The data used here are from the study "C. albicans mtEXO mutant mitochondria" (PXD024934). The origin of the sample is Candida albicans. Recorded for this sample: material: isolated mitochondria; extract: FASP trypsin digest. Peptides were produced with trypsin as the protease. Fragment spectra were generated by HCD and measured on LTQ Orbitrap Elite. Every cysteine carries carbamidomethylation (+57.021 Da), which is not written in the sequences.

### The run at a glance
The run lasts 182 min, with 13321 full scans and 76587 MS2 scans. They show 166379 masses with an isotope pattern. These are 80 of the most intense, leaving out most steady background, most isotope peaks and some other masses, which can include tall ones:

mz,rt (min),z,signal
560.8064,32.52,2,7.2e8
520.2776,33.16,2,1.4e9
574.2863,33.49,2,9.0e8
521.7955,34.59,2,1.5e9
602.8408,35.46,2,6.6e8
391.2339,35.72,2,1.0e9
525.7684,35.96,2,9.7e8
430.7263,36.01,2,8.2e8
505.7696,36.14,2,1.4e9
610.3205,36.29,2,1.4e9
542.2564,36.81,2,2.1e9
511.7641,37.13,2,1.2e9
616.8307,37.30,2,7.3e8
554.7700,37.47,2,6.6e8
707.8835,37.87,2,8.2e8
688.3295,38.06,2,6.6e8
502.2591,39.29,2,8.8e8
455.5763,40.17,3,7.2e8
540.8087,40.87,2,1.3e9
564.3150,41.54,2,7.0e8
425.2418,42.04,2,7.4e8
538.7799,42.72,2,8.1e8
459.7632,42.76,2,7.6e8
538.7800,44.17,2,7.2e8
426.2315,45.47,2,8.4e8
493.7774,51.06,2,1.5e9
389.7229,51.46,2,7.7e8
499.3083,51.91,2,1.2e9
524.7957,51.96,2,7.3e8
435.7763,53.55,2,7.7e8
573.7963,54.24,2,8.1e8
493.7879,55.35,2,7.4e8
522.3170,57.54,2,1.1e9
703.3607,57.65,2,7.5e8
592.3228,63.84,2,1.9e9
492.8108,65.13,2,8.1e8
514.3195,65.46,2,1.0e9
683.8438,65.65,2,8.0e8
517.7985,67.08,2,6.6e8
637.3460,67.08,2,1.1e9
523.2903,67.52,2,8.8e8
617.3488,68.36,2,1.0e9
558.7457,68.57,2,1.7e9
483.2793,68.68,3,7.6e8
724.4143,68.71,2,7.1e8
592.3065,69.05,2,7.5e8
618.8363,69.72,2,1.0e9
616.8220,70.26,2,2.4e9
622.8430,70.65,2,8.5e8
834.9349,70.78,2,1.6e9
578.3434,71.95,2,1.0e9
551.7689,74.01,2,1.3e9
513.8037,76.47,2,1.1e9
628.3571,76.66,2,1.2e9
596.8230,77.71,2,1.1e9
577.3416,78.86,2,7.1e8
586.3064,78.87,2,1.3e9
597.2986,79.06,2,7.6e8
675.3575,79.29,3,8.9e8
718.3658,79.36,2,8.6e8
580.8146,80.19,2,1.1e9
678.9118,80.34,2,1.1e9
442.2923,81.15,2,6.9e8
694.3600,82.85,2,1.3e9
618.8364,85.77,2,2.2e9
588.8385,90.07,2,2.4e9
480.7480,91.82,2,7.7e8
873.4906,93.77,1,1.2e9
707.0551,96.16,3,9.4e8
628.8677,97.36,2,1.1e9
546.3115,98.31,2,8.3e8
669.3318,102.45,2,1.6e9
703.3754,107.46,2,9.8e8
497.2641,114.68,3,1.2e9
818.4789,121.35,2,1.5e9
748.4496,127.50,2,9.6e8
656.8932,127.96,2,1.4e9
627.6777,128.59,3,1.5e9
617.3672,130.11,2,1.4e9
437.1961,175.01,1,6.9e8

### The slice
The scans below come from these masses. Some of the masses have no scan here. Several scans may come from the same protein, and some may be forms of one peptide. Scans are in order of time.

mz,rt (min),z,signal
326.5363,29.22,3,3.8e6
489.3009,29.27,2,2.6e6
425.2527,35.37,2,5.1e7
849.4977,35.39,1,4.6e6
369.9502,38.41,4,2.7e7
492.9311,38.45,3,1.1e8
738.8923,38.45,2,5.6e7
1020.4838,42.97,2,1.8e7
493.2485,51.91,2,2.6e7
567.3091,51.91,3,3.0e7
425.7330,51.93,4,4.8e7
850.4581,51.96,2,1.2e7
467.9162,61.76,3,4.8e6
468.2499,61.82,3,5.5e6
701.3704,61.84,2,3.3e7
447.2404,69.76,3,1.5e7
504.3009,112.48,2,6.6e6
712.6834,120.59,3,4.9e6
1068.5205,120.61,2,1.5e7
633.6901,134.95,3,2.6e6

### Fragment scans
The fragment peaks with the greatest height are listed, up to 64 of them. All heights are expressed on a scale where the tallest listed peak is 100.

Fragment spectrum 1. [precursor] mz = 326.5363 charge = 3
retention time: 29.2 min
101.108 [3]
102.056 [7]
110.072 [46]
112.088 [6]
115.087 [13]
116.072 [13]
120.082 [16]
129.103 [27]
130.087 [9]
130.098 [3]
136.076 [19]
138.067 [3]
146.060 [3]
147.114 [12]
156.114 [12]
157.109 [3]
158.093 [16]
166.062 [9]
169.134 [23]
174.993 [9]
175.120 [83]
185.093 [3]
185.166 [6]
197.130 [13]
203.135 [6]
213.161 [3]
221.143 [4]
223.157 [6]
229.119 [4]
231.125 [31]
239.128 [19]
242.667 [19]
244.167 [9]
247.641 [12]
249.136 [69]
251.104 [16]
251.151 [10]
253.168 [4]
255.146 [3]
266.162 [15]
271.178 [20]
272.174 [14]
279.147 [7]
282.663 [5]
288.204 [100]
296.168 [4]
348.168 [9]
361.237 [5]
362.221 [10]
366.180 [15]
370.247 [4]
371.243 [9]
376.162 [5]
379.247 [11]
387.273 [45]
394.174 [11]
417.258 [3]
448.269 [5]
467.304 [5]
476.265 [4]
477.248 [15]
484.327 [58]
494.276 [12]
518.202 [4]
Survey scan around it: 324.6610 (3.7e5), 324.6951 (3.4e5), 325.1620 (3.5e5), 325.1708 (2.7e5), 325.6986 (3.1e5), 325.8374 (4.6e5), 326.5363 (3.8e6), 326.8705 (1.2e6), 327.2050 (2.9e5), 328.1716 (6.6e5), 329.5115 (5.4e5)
Peptide call: KHLDPVLR
Confidence: 99%
Source protein: Multiple drug resistance-associated protein-like transporter 1 (MLT1, Q5A762)
Marked peaks: y1 = 175.120; y2 = 288.204; y3 = 387.273; y4 = 484.327; y4²⁺ = 242.667; b2 = 266.162; b3 = 379.247; b4 = 494.276; b4²⁺ = 247.641; b5²⁺ = 296.168; y1-H2O = 157.109; y1-NH3 = 158.093; y2-NH3 = 271.178; y3-NH3 = 370.247; y4-NH3 = 467.304; b2-NH3 = 249.136; b3-H2O = 361.237; b3-NH3 = 362.221; b4-H2O = 476.265; b4-NH3 = 477.248; b4-NH3²⁺ = 239.128; a1 = 101.108; internal-PV-CO = 169.134; internal-VL-CO = 185.166; internal-PV = 197.130; internal-VL = 213.161; internal-HL-CO = 223.157; internal-LD = 229.119; internal-HL = 251.151; internal-HLD = 366.180; imm(H) = 110.072; imm(R-NH3) = 112.088

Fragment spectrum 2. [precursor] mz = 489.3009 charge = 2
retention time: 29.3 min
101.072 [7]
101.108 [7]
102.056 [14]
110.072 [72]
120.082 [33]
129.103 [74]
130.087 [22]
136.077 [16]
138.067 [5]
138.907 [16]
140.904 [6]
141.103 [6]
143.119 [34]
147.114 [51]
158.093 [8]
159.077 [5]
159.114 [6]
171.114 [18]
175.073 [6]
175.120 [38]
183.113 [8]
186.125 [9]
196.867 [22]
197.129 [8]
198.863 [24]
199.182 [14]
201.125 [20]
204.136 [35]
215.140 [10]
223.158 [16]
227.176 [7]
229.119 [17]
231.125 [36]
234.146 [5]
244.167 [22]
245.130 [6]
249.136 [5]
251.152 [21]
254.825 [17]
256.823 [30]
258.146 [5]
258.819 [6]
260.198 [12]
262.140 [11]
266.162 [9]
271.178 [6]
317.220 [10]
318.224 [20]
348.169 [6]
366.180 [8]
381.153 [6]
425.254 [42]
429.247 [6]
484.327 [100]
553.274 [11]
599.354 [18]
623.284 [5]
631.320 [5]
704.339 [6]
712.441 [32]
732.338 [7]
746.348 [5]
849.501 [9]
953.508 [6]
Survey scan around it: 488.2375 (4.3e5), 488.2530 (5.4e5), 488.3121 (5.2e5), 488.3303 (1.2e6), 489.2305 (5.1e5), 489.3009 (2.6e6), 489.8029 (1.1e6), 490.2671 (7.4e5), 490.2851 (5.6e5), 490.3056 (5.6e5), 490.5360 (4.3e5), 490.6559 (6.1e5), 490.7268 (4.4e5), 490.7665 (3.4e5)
The same neutral mass as scan 1, in a different charge state and at about the same time. Shared peaks include that scan's b2, y1 and y4.
Peptide call: KHLDPVLR
Confidence: 99%
Source protein: Multiple drug resistance-associated protein-like transporter 1 (MLT1, Q5A762)
Marked peaks: y1 = 175.120; y4 = 484.327; y5 = 599.354; y6 = 712.441; y7 = 849.501; y7²⁺ = 425.254; b2 = 266.162; y1-NH3 = 158.093; y2-NH3 = 271.178; b2-NH3 = 249.136; a1 = 101.108; internal-HLD = 366.180; imm(H) = 110.072

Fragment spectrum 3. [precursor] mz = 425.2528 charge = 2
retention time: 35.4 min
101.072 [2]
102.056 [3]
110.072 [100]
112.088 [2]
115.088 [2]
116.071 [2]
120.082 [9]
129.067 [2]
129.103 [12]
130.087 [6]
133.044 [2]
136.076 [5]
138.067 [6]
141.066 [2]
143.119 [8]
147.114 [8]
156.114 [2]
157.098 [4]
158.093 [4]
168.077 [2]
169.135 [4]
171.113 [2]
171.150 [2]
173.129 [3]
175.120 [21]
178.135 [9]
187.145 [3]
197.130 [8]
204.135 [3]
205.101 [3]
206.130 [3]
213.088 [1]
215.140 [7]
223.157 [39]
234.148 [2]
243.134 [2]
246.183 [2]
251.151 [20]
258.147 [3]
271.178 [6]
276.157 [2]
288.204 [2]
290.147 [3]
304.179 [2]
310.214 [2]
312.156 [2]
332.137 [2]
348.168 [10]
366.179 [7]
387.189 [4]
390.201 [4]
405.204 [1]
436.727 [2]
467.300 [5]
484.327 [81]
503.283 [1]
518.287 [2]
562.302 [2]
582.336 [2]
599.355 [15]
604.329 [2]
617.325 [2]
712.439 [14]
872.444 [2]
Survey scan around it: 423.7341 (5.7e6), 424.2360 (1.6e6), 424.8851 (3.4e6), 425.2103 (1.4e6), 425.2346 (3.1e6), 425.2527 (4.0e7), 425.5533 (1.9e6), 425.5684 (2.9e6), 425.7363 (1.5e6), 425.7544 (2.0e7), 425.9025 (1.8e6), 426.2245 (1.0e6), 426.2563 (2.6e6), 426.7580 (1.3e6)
Relative to scan 1, this peptide measures about 128.10 Da lighter. The peaks in common include scan 1's y1, y2 and y4. Moved by the same mass: scan 1's b3 to 251.151 (b2 here), b4 to 366.179 (b3 here).
Peptide call: HLDPVLR
Confidence: 99%
Source protein: Multiple drug resistance-associated protein-like transporter 1 (MLT1, Q5A762)
Marked peaks: y1 = 175.120; y2 = 288.204; y4 = 484.327; y5 = 599.355; y6 = 712.439; b2 = 251.151; b3 = 366.179; b5 = 562.302; y1-NH3 = 158.093; y2-NH3 = 271.178; y4-NH3 = 467.300; b3-H2O = 348.168; a2 = 223.157; internal-PV-CO = 169.135; internal-PV = 197.130; internal-DP = 213.088; internal-PVL = 310.214; internal-DPV = 312.156; imm(H) = 110.072; imm(R-NH3) = 112.088

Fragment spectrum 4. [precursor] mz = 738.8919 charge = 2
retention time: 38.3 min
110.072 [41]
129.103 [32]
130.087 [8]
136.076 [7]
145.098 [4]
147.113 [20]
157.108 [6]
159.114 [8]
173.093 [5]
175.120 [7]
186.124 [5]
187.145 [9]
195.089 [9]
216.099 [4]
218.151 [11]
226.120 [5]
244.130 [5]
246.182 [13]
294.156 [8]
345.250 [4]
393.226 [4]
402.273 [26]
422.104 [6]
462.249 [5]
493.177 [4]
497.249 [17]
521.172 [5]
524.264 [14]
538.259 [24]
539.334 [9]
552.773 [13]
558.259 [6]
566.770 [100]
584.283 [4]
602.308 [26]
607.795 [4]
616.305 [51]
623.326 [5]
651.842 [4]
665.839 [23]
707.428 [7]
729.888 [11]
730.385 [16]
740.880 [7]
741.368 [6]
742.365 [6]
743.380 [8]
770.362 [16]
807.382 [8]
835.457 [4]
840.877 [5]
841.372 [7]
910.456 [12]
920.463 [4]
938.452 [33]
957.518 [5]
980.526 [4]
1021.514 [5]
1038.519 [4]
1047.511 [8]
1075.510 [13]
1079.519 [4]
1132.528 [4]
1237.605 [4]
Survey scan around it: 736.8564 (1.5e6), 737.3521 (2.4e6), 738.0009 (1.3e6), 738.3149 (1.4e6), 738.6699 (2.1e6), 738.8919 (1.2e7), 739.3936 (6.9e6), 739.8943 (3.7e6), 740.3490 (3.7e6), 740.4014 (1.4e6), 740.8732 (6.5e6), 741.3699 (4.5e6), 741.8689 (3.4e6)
Peptide call: RPQDSWPAHGVVK
Confidence: 99%
Source protein: Multiple drug resistance-associated protein-like transporter 1 (MLT1, Q5A762)
Marked peaks: y1 = 147.113; y2 = 246.182; y3 = 345.250; y4 = 402.273; y5 = 539.334; y7 = 707.428; b4 = 497.249; b5 = 584.283; b6 = 770.362; b8 = 938.452; b9 = 1075.510; b9²⁺ = 538.259; b10 = 1132.528; b10²⁺ = 566.770; b11²⁺ = 616.305; b12²⁺ = 665.839; y1-H2O = 129.103; y1-NH3 = 130.087; y12-H2O²⁺ = 651.842; b10-NH3²⁺ = 558.259; b11-NH3²⁺ = 607.795; a6 = 742.365; a8 = 910.456; a9 = 1047.511; precursor-H2O²⁺ = 729.888; precursor-NH3²⁺ = 730.385; internal-HG = 195.089; internal-PQ = 226.120; internal-HGV = 294.156; internal-HGVV = 393.226; internal-PAHGV = 462.249; imm(H) = 110.072

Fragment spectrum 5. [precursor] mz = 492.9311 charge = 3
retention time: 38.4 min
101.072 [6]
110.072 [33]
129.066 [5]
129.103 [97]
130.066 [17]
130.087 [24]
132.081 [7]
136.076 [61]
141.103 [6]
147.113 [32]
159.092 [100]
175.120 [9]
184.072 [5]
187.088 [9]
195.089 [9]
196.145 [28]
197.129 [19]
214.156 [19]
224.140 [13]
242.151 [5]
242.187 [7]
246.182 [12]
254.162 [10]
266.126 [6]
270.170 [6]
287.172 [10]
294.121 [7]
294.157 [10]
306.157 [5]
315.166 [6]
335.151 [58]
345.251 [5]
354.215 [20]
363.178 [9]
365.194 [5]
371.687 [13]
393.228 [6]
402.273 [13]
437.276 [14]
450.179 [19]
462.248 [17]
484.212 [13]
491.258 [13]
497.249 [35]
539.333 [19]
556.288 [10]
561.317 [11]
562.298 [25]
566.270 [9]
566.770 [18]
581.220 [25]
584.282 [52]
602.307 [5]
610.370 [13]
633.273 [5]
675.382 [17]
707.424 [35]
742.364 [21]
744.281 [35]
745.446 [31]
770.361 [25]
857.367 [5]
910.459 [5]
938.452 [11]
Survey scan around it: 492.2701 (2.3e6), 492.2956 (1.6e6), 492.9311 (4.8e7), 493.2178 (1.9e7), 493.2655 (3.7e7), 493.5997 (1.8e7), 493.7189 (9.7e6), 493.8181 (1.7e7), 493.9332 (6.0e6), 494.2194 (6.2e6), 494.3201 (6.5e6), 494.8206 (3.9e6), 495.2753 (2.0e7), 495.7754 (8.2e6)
The same neutral mass as scan 4, at another charge and at about the same time. Recurring here: that scan's b8, b10²⁺, y1, y2, y3, y4, y5 and y7.
Peptide call: RPQDSWPAHGVVK
Confidence: 99%
Source protein: Multiple drug resistance-associated protein-like transporter 1 (MLT1, Q5A762)
Marked peaks: y1 = 147.113; y2 = 246.182; y3 = 345.251; y4 = 402.273; y5 = 539.333; y5²⁺ = 270.170; y6 = 610.370; y7 = 707.424; y7²⁺ = 354.215; b2 = 254.162; b4 = 497.249; b5 = 584.282; b6 = 770.361; b8 = 938.452; b10²⁺ = 566.770; y1-H2O = 129.103; y1-NH3 = 130.087; b3-NH3 = 365.194; b5-H2O = 566.270; a5 = 556.288; a6 = 742.364; a8 = 910.459; internal-AHG = 266.126; internal-HGV = 294.157; internal-PAH = 306.157; internal-PAHG = 363.178; internal-HGVV = 393.228; internal-PAHGV = 462.248; internal-PAHGVV = 561.317; imm(Q) = 101.072; imm(H) = 110.072; imm(W) = 159.092
Looks chimeric with: QLYMDCR (2+), giving y1 = 175.120; b2 = 242.151; y2 = 335.151; y3 = 450.179; y4 = 581.220; y5 = 744.281; y6 = 857.367

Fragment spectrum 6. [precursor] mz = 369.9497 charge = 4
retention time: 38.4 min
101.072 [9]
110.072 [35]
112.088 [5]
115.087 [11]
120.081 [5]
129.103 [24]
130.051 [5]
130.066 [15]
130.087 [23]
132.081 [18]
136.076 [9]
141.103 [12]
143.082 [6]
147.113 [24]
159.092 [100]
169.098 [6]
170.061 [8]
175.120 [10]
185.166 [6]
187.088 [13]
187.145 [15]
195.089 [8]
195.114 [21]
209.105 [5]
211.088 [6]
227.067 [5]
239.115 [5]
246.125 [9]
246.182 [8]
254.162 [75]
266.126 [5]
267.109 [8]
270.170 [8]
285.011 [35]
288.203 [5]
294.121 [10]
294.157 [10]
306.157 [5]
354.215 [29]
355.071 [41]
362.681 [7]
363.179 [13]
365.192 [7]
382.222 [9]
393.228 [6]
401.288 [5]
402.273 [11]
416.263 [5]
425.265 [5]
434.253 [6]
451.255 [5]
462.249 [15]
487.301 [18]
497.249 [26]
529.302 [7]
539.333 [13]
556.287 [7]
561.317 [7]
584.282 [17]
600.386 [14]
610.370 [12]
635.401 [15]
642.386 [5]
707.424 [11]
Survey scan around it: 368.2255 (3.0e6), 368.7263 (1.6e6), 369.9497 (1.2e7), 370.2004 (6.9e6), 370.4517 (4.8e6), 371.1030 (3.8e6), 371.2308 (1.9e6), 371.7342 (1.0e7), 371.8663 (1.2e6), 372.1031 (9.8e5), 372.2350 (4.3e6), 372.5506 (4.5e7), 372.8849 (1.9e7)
The same neutral mass as scan 4, in a different charge state and at about the same time. Shared peaks include that scan's b4, b5, y1, y2, y4, y5 and y7.
Peptide call: RPQDSWPAHGVVK
Confidence: 99%
Source protein: Multiple drug resistance-associated protein-like transporter 1 (MLT1, Q5A762)
Marked peaks: y1 = 147.113; y2 = 246.182; y4 = 402.273; y5 = 539.333; y5²⁺ = 270.170; y6 = 610.370; y7 = 707.424; y7²⁺ = 354.215; b2 = 254.162; b3 = 382.222; b4 = 497.249; b5 = 584.282; y1-H2O = 129.103; y1-NH3 = 130.087; b3-NH3 = 365.192; a5 = 556.287; internal-PA-CO = 141.103; internal-PA = 169.098; internal-HG = 195.089; internal-AH = 209.105; internal-AHG = 266.126; internal-HGV = 294.157; internal-PAH = 306.157; internal-PAHG = 363.179; internal-HGVV = 393.228; internal-PAHGV = 462.249; internal-PAHGVV = 561.317; imm(Q) = 101.072; imm(H) = 110.072; imm(R-NH3) = 112.088; imm(W) = 159.092

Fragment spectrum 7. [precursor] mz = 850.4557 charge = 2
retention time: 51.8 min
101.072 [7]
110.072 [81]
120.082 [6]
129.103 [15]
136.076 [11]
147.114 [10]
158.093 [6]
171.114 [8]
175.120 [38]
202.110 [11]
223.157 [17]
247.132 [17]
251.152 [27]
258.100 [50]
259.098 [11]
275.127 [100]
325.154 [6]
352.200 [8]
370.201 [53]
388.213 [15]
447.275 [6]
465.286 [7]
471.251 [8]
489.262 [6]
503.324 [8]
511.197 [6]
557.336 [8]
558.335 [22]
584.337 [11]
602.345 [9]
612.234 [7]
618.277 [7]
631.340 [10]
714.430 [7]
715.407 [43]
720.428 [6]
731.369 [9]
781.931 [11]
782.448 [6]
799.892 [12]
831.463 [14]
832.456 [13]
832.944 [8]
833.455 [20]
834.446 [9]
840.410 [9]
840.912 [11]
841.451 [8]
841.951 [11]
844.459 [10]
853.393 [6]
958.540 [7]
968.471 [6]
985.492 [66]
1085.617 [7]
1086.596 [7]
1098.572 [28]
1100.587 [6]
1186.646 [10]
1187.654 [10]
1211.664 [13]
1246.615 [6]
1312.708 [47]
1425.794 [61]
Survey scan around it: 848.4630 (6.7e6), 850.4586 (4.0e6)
Peptide call: HHLTIIPQEAHTFR
Confidence: 99%
Source protein: Multiple drug resistance-associated protein-like transporter 1 (MLT1, Q5A762)
Marked peaks: y1 = 175.120; y5 = 631.340; y8 = 985.492; y9 = 1098.572; y10 = 1211.664; y11 = 1312.708; y12 = 1425.794; y13²⁺ = 781.931; b2 = 275.127; b3 = 388.213; b4 = 489.262; b5 = 602.345; y1-NH3 = 158.093; y8-NH3 = 968.471; b3-H2O = 370.201; b4-H2O = 471.251; b5-H2O = 584.337; a2 = 247.132; precursor-H2O²⁺ = 841.451; precursor-NH3²⁺ = 841.951; internal-HL-CO = 223.157; internal-HL = 251.152; internal-HLT = 352.200; internal-HLTI = 465.286; imm(Q) = 101.072; imm(H) = 110.072; imm(F) = 120.082

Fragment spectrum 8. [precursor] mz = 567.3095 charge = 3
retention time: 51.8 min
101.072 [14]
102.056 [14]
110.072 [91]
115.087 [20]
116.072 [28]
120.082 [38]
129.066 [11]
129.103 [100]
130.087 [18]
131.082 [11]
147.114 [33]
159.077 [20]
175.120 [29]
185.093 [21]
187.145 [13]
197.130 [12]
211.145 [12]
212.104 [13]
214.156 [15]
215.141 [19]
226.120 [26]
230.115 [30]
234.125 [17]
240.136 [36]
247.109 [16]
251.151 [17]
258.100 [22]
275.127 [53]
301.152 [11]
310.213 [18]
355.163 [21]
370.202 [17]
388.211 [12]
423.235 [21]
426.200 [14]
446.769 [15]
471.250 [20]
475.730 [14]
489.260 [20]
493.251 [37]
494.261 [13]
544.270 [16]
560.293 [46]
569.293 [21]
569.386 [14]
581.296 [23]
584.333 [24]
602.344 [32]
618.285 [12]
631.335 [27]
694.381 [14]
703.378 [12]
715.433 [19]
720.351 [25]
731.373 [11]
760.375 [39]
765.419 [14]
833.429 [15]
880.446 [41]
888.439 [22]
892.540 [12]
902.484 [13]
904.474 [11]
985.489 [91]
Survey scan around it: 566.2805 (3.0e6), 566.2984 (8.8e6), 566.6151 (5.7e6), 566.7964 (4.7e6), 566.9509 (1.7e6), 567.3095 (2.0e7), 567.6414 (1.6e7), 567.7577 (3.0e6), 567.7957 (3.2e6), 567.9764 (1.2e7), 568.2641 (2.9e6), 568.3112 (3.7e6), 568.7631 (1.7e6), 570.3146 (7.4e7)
The same neutral mass as scan 7, in a different charge state and at about the same time. Shared peaks include that scan's b2, b3, b4, b5, y1, y5 and y8.
Peptide call: HHLTIIPQEAHTFR
Confidence: 99%
Source protein: Multiple drug resistance-associated protein-like transporter 1 (MLT1, Q5A762)
Marked peaks: y1 = 175.120; y3 = 423.235; y4 = 560.293; y5 = 631.335; y6 = 760.375; y7 = 888.439; y8 = 985.489; y8²⁺ = 493.251; b2 = 275.127; b3 = 388.211; b4 = 489.260; b5 = 602.344; b6 = 715.433; b3-H2O = 370.202; b4-H2O = 471.250; b5-H2O = 584.333; internal-LT-CO = 187.145; internal-LT-H2O = 197.130; internal-IP = 211.145; internal-LT = 215.141; internal-PQ = 226.120; internal-HL = 251.151; internal-PQE = 355.163; internal-PQEA = 426.200; imm(Q) = 101.072; imm(E) = 102.056; imm(H) = 110.072; imm(F) = 120.082

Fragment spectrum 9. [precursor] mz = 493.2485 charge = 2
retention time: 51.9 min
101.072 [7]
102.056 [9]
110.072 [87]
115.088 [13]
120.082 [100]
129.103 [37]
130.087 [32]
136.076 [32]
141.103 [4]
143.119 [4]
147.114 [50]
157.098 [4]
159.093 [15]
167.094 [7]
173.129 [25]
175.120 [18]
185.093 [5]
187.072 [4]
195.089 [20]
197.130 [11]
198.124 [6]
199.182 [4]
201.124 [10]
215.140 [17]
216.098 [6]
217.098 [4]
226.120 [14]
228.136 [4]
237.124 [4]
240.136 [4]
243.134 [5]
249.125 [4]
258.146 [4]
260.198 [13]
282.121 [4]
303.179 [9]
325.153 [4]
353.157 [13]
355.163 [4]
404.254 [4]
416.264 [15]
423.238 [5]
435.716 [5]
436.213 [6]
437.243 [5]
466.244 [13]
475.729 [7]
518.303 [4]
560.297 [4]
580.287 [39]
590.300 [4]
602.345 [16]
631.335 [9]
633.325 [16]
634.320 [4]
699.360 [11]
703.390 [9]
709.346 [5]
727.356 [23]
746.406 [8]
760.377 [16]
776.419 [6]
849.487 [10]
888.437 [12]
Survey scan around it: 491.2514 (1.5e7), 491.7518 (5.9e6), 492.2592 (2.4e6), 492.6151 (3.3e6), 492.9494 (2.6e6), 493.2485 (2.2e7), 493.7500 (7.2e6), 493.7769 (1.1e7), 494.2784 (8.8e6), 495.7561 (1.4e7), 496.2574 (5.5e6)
Relative to scan 8, the neutral mass is about 714.42 Da lighter. The two peak together, so the shorter may have broken off the longer in the ion source. The peaks in common include that scan's y1, y3, y4, y5, y6 and y7.
Peptide call: PQEAHTFR
Confidence: 85%
Source protein: Multiple drug resistance-associated protein-like transporter 1 (MLT1, Q5A762)
Marked peaks: y1 = 175.120; y3 = 423.238; y4 = 560.297; y5 = 631.335; y6 = 760.377; y7 = 888.437; b2 = 226.120; b3 = 355.163; y7-H2O²⁺ = 435.716; y7-NH3²⁺ = 436.213; a2 = 198.124; imm(Q) = 101.072; imm(E) = 102.056; imm(H) = 110.072; imm(F) = 120.082

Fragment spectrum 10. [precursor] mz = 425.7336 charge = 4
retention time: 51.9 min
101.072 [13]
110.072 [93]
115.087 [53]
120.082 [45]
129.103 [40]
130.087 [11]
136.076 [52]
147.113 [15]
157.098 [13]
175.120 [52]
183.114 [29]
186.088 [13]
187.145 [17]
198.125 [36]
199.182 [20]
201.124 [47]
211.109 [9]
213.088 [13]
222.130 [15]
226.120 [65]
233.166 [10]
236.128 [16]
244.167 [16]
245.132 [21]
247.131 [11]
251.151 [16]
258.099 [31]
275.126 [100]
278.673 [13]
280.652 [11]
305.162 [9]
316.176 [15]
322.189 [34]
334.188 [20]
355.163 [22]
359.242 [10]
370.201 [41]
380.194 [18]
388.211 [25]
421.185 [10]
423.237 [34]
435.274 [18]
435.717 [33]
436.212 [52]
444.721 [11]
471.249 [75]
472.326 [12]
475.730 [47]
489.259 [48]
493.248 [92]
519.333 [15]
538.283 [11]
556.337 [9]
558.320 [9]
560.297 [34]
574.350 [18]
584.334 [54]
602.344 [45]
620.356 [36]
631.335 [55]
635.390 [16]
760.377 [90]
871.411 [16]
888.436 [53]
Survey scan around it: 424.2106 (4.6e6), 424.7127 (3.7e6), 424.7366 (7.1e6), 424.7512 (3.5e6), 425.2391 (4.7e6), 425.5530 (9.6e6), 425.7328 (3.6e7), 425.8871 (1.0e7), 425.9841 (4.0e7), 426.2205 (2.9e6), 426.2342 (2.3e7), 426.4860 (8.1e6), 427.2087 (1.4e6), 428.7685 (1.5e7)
Same neutral mass as scan 8, in a different charge state and at about the same time. The peaks in common include that scan's b5, y1, y3, y4, y5, y6, y7 and y8²⁺.
Peptide call: HHLTIIPQEAHTFR
Confidence: 99%
Source protein: Multiple drug resistance-associated protein-like transporter 1 (MLT1, Q5A762)
Marked peaks: y1 = 175.120; y2 = 322.189; y3 = 423.237; y4 = 560.297; y4²⁺ = 280.652; y5 = 631.335; y6 = 760.377; y7 = 888.436; y7²⁺ = 444.721; y8²⁺ = 493.248; b2 = 275.126; b3 = 388.211; b4 = 489.259; b4²⁺ = 245.132; b5 = 602.344; y2-NH3 = 305.162; y7-NH3 = 871.411; y7-H2O²⁺ = 435.717; y7-NH3²⁺ = 436.212; b3-H2O = 370.201; b4-H2O = 471.249; b4-H2O²⁺ = 236.128; b5-H2O = 584.334; a2 = 247.131; a5 = 574.350; internal-PQ-CO = 198.125; internal-PQ = 226.120; internal-HL = 251.151; internal-PQE = 355.163; imm(Q) = 101.072; imm(H) = 110.072; imm(F) = 120.082

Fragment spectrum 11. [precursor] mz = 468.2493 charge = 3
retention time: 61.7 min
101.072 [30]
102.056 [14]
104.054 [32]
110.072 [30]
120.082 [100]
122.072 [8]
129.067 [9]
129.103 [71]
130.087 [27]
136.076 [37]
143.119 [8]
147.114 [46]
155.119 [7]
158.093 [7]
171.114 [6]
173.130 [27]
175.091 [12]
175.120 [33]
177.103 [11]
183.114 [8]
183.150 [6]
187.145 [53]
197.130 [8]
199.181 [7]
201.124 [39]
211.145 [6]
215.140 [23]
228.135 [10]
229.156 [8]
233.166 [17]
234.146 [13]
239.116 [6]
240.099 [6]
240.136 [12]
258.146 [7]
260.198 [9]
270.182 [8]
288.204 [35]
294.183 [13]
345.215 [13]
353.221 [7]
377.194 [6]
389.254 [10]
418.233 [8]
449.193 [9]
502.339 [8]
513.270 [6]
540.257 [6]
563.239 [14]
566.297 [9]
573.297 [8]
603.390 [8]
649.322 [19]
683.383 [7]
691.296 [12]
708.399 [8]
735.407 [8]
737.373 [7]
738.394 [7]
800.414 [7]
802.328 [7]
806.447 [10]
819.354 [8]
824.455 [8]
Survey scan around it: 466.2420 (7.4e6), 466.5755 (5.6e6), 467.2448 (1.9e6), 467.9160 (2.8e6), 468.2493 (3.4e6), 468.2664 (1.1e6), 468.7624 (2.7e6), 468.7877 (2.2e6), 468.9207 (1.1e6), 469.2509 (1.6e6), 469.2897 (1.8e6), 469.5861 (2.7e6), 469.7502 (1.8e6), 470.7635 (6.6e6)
Peptide call: TLIGVVQQNCNR isolated at M+1
Confidence: 95%
Source protein: Multiple drug resistance-associated protein-like transporter 1 (MLT1, Q5A762)
Marked peaks: y1 = 175.120; y3 = 449.193; y4 = 563.239; y5 = 691.296; y6 = 819.354; b2 = 215.140; y1-NH3 = 158.093; y6-NH3 = 802.328; b2-H2O = 197.130; a2 = 187.145; imm(Q) = 101.072

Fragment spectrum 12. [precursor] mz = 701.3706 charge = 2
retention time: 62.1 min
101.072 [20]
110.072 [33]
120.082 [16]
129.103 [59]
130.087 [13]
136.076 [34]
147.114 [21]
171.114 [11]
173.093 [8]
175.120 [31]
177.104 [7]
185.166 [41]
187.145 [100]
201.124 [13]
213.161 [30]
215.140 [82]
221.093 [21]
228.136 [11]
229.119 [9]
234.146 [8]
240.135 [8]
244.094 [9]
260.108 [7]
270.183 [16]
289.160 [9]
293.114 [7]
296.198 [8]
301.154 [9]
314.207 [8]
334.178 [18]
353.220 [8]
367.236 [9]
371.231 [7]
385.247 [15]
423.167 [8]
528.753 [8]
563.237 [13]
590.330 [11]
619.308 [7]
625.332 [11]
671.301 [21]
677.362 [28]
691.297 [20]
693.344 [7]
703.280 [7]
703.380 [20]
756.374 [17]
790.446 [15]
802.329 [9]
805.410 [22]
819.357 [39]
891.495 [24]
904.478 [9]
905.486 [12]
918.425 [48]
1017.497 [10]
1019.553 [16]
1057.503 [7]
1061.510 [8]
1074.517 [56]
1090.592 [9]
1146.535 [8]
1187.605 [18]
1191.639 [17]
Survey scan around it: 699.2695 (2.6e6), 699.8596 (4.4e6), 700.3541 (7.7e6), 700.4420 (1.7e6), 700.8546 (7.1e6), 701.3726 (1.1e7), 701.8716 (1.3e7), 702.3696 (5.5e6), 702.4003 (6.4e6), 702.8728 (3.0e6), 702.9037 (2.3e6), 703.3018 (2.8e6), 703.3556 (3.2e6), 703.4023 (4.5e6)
Peptide call: TLIGVVQQNCNR
Confidence: 99%
Source protein: Multiple drug resistance-associated protein-like transporter 1 (MLT1, Q5A762)
Marked peaks: y1 = 175.120; y4 = 563.237; y5 = 691.297; y6 = 819.357; y7 = 918.425; y8 = 1017.497; y9 = 1074.517; y10 = 1187.605; b2 = 215.140; b4 = 385.247; y6-NH3 = 802.329; b4-H2O = 367.236; a2 = 187.145; internal-IGV = 270.183; imm(Q) = 101.072

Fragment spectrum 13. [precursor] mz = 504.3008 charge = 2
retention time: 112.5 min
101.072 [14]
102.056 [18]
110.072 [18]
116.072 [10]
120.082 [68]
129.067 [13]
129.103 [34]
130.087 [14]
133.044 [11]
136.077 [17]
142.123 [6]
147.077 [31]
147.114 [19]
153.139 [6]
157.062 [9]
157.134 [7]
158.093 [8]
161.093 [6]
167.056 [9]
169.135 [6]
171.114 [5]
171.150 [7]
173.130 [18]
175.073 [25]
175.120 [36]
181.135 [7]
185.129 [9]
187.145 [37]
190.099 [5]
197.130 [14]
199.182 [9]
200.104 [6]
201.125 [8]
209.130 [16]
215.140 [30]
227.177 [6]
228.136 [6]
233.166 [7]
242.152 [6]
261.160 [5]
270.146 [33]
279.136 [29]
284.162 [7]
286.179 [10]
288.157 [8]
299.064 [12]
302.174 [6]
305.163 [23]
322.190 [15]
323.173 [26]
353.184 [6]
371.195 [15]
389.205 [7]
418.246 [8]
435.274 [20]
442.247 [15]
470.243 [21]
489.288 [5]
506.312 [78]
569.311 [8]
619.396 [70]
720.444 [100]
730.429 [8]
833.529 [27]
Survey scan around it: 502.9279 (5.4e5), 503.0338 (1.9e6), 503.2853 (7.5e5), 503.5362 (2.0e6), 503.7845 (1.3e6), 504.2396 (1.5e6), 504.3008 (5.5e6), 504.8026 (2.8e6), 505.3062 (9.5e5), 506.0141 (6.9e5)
Peptide call: SSLTLALFR
Confidence: 50%
Other candidates: SSITLALFR, probability 50%
Source protein: Multiple drug resistance-associated protein-like transporter 1 (MLT1, Q5A762)
Marked peaks (top candidate): y1 = 175.120; y2 = 322.190; y3 = 435.274; y4 = 506.312; y5 = 619.396; y6 = 720.444; y7 = 833.529; b2 = 175.073; b3 = 288.157; b4 = 389.205; y1-NH3 = 158.093; y2-NH3 = 305.163; y3-NH3 = 418.246; y4-NH3 = 489.288; b2-H2O = 157.062; b3-H2O = 270.146; b4-H2O = 371.195; a2 = 147.077; internal-LA-CO = 157.134; internal-SL-CO = 173.130; internal-LA = 185.129; internal-LT-CO = 187.145; internal-LT-H2O = 197.130; internal-SL = 201.125; internal-LT = 215.140; internal-LF-CO = 233.166; internal-LF = 261.160; internal-SLT-H2O = 284.162; internal-TLA = 286.179; internal-SLT = 302.174; imm(F) = 120.082

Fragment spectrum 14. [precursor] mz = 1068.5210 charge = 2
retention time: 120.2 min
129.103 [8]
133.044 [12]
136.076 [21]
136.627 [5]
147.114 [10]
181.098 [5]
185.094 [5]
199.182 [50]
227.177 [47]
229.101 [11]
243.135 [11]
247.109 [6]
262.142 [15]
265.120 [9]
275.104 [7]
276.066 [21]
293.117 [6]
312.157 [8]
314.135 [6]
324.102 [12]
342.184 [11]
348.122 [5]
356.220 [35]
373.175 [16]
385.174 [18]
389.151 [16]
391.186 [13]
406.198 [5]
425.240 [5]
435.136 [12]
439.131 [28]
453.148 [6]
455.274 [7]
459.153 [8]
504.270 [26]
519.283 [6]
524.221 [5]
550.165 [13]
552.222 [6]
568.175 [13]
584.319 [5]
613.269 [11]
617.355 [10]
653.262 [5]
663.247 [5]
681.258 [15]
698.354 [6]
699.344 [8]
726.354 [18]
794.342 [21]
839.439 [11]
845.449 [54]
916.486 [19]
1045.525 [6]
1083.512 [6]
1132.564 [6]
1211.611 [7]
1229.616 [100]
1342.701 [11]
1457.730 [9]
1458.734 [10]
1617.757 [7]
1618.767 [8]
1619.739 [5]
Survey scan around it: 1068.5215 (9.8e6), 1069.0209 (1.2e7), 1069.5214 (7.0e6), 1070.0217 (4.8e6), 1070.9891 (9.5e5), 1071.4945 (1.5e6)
Peptide call: IIEYCDLPSEAPMIIEDK
Confidence: 99%
Source protein: Multiple drug resistance-associated protein-like transporter 1 (MLT1, Q5A762)
Marked peaks: y1 = 147.114; y2 = 262.142; y3 = 391.186; y4 = 504.270; y5 = 617.355; y7 = 845.449; y8 = 916.486; y9 = 1045.525; y10 = 1132.564; y11 = 1229.616; y12 = 1342.701; y13 = 1457.730; y14 = 1617.757; b2 = 227.177; b3 = 356.220; b4 = 519.283; b6 = 794.342; y1-H2O = 129.103; y3-H2O = 373.175; y11-H2O = 1211.611; a2 = 199.182; internal-PS = 185.094; internal-PM = 229.101; internal-IE = 243.135; internal-EY-CO = 265.120; internal-EY-H2O = 275.104; internal-CD = 276.066; internal-EY = 293.117; internal-PSE = 314.135; internal-YC = 324.102; internal-PSEA = 385.174; internal-CDL = 389.151; internal-IEY = 406.198; internal-EYC-H2O = 435.136; internal-YCD = 439.131; internal-EYC = 453.148; internal-PMII = 455.274; internal-EYCD = 568.175; internal-PSEAPM = 613.269; internal-PMIIED = 699.344; imm(C(cam)) = 133.044; imm(Y) = 136.076; y13 M+1 = 1458.734; y14 M+1 = 1618.767

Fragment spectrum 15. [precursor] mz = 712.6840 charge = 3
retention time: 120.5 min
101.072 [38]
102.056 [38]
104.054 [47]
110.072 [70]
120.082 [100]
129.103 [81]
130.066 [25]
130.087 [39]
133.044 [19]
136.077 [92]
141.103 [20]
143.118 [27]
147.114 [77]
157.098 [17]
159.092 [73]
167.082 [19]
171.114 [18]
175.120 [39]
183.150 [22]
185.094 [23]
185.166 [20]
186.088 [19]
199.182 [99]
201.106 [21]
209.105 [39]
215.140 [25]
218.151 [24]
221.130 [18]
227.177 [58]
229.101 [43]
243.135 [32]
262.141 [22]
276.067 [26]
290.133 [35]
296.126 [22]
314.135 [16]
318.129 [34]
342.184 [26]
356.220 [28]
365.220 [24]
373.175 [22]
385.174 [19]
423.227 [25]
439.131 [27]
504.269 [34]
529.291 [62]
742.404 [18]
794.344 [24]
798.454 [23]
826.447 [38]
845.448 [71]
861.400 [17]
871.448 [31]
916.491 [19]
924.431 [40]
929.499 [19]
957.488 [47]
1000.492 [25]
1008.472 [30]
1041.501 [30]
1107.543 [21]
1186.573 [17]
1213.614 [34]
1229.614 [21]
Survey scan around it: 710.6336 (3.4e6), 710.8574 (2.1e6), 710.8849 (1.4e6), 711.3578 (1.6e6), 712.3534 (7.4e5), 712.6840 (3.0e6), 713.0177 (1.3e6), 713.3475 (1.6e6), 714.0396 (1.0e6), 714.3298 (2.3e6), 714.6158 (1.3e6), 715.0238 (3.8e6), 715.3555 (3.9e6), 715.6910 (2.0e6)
Same neutral mass as scan 14, in a different charge state and at about the same time. The peaks in common include that scan's b3, b6, y1, y2, y4, y7, y8 and y11.
Peptide call: IIEYCDLPSEAPMIIEDK
Confidence: 99%
Source protein: Multiple drug resistance-associated protein-like transporter 1 (MLT1, Q5A762)
Marked peaks: y1 = 147.114; y2 = 262.141; y4 = 504.269; y7 = 845.448; y7²⁺ = 423.227; y8 = 916.491; y11 = 1229.614; b2 = 227.177; b3 = 356.220; b6 = 794.344; y1-H2O = 129.103; y1-NH3 = 130.087; y3-H2O = 373.175; a2 = 199.182; internal-PSE-H2O = 296.126; internal-PSE = 314.135; internal-PSEA = 385.174; internal-YCD = 439.131; imm(E) = 102.056; imm(M) = 104.054; imm(C(cam)) = 133.044; imm(Y) = 136.077

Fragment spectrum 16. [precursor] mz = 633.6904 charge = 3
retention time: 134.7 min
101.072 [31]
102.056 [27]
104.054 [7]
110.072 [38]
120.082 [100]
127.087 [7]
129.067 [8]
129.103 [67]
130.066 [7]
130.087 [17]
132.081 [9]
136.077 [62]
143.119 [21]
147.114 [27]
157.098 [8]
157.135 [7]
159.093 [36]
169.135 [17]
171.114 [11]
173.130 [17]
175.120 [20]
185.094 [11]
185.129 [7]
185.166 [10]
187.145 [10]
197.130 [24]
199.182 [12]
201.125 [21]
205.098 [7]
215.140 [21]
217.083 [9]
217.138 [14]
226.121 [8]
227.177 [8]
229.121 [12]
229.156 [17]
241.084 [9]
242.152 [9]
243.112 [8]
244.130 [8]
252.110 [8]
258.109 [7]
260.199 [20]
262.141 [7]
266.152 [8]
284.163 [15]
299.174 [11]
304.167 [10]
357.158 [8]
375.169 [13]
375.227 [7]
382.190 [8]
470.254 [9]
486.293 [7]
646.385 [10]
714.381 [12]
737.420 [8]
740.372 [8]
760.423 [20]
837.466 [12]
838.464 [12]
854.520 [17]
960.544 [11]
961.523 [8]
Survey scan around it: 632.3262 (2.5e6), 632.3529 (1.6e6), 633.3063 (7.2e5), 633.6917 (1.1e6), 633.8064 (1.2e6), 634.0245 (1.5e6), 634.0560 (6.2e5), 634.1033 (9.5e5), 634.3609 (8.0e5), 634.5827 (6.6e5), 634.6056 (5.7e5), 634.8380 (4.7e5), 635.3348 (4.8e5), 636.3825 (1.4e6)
Peptide call: SPVLATIQESINGVETIK
Confidence: 90%
Source protein: Multiple drug resistance-associated protein-like transporter 1 (MLT1, Q5A762)
Marked peaks: y1 = 147.114; y2 = 260.199; y6 = 646.385; y7 = 760.423; y9 = 960.544; b2 = 185.094; b3 = 284.163; y1-H2O = 129.103; y1-NH3 = 130.087; b3-H2O = 266.152; a2 = 157.098; imm(Q) = 101.072; imm(E) = 102.056

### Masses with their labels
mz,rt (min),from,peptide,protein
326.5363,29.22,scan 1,KHLDPVLR,MLT1
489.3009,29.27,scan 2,KHLDPVLR,MLT1
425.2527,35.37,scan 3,HLDPVLR,MLT1
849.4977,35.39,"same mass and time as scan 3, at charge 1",HLDPVLR,MLT1
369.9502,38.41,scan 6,RPQDSWPAHGVVK,MLT1
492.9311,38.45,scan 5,RPQDSWPAHGVVK,MLT1
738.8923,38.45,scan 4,RPQDSWPAHGVVK,MLT1
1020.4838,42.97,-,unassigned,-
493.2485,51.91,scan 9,PQEAHTFR,MLT1
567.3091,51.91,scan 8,HHLTIIPQEAHTFR,MLT1
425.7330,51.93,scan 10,HHLTIIPQEAHTFR,MLT1
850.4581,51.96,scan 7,HHLTIIPQEAHTFR,MLT1
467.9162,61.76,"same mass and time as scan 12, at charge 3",TLIGVVQQNCNR,MLT1
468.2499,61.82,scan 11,TLIGVVQQNCNR isolated at M+1,MLT1
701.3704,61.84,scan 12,TLIGVVQQNCNR,MLT1
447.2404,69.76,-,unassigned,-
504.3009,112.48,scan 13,SSLTLALFR (I or L uncertain),MLT1
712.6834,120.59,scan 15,IIEYCDLPSEAPMIIEDK,MLT1
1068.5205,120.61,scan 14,IIEYCDLPSEAPMIIEDK,MLT1
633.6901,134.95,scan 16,SPVLATIQESINGVETIK,MLT1

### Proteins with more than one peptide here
- Scans 1, 2, 3, 4, 5, 6, 7, 8, 9, 10, 11, 12, 13, 14, 15 and 16: 9 peptides of Multiple drug resistance-associated protein-like transporter 1 (MLT1, Q5A762). These scans cover residues 1198-1215, 1235-1246, 1316-1346, 1356-1363, 1386-1394 and 1420-1433 of its 1606 residues.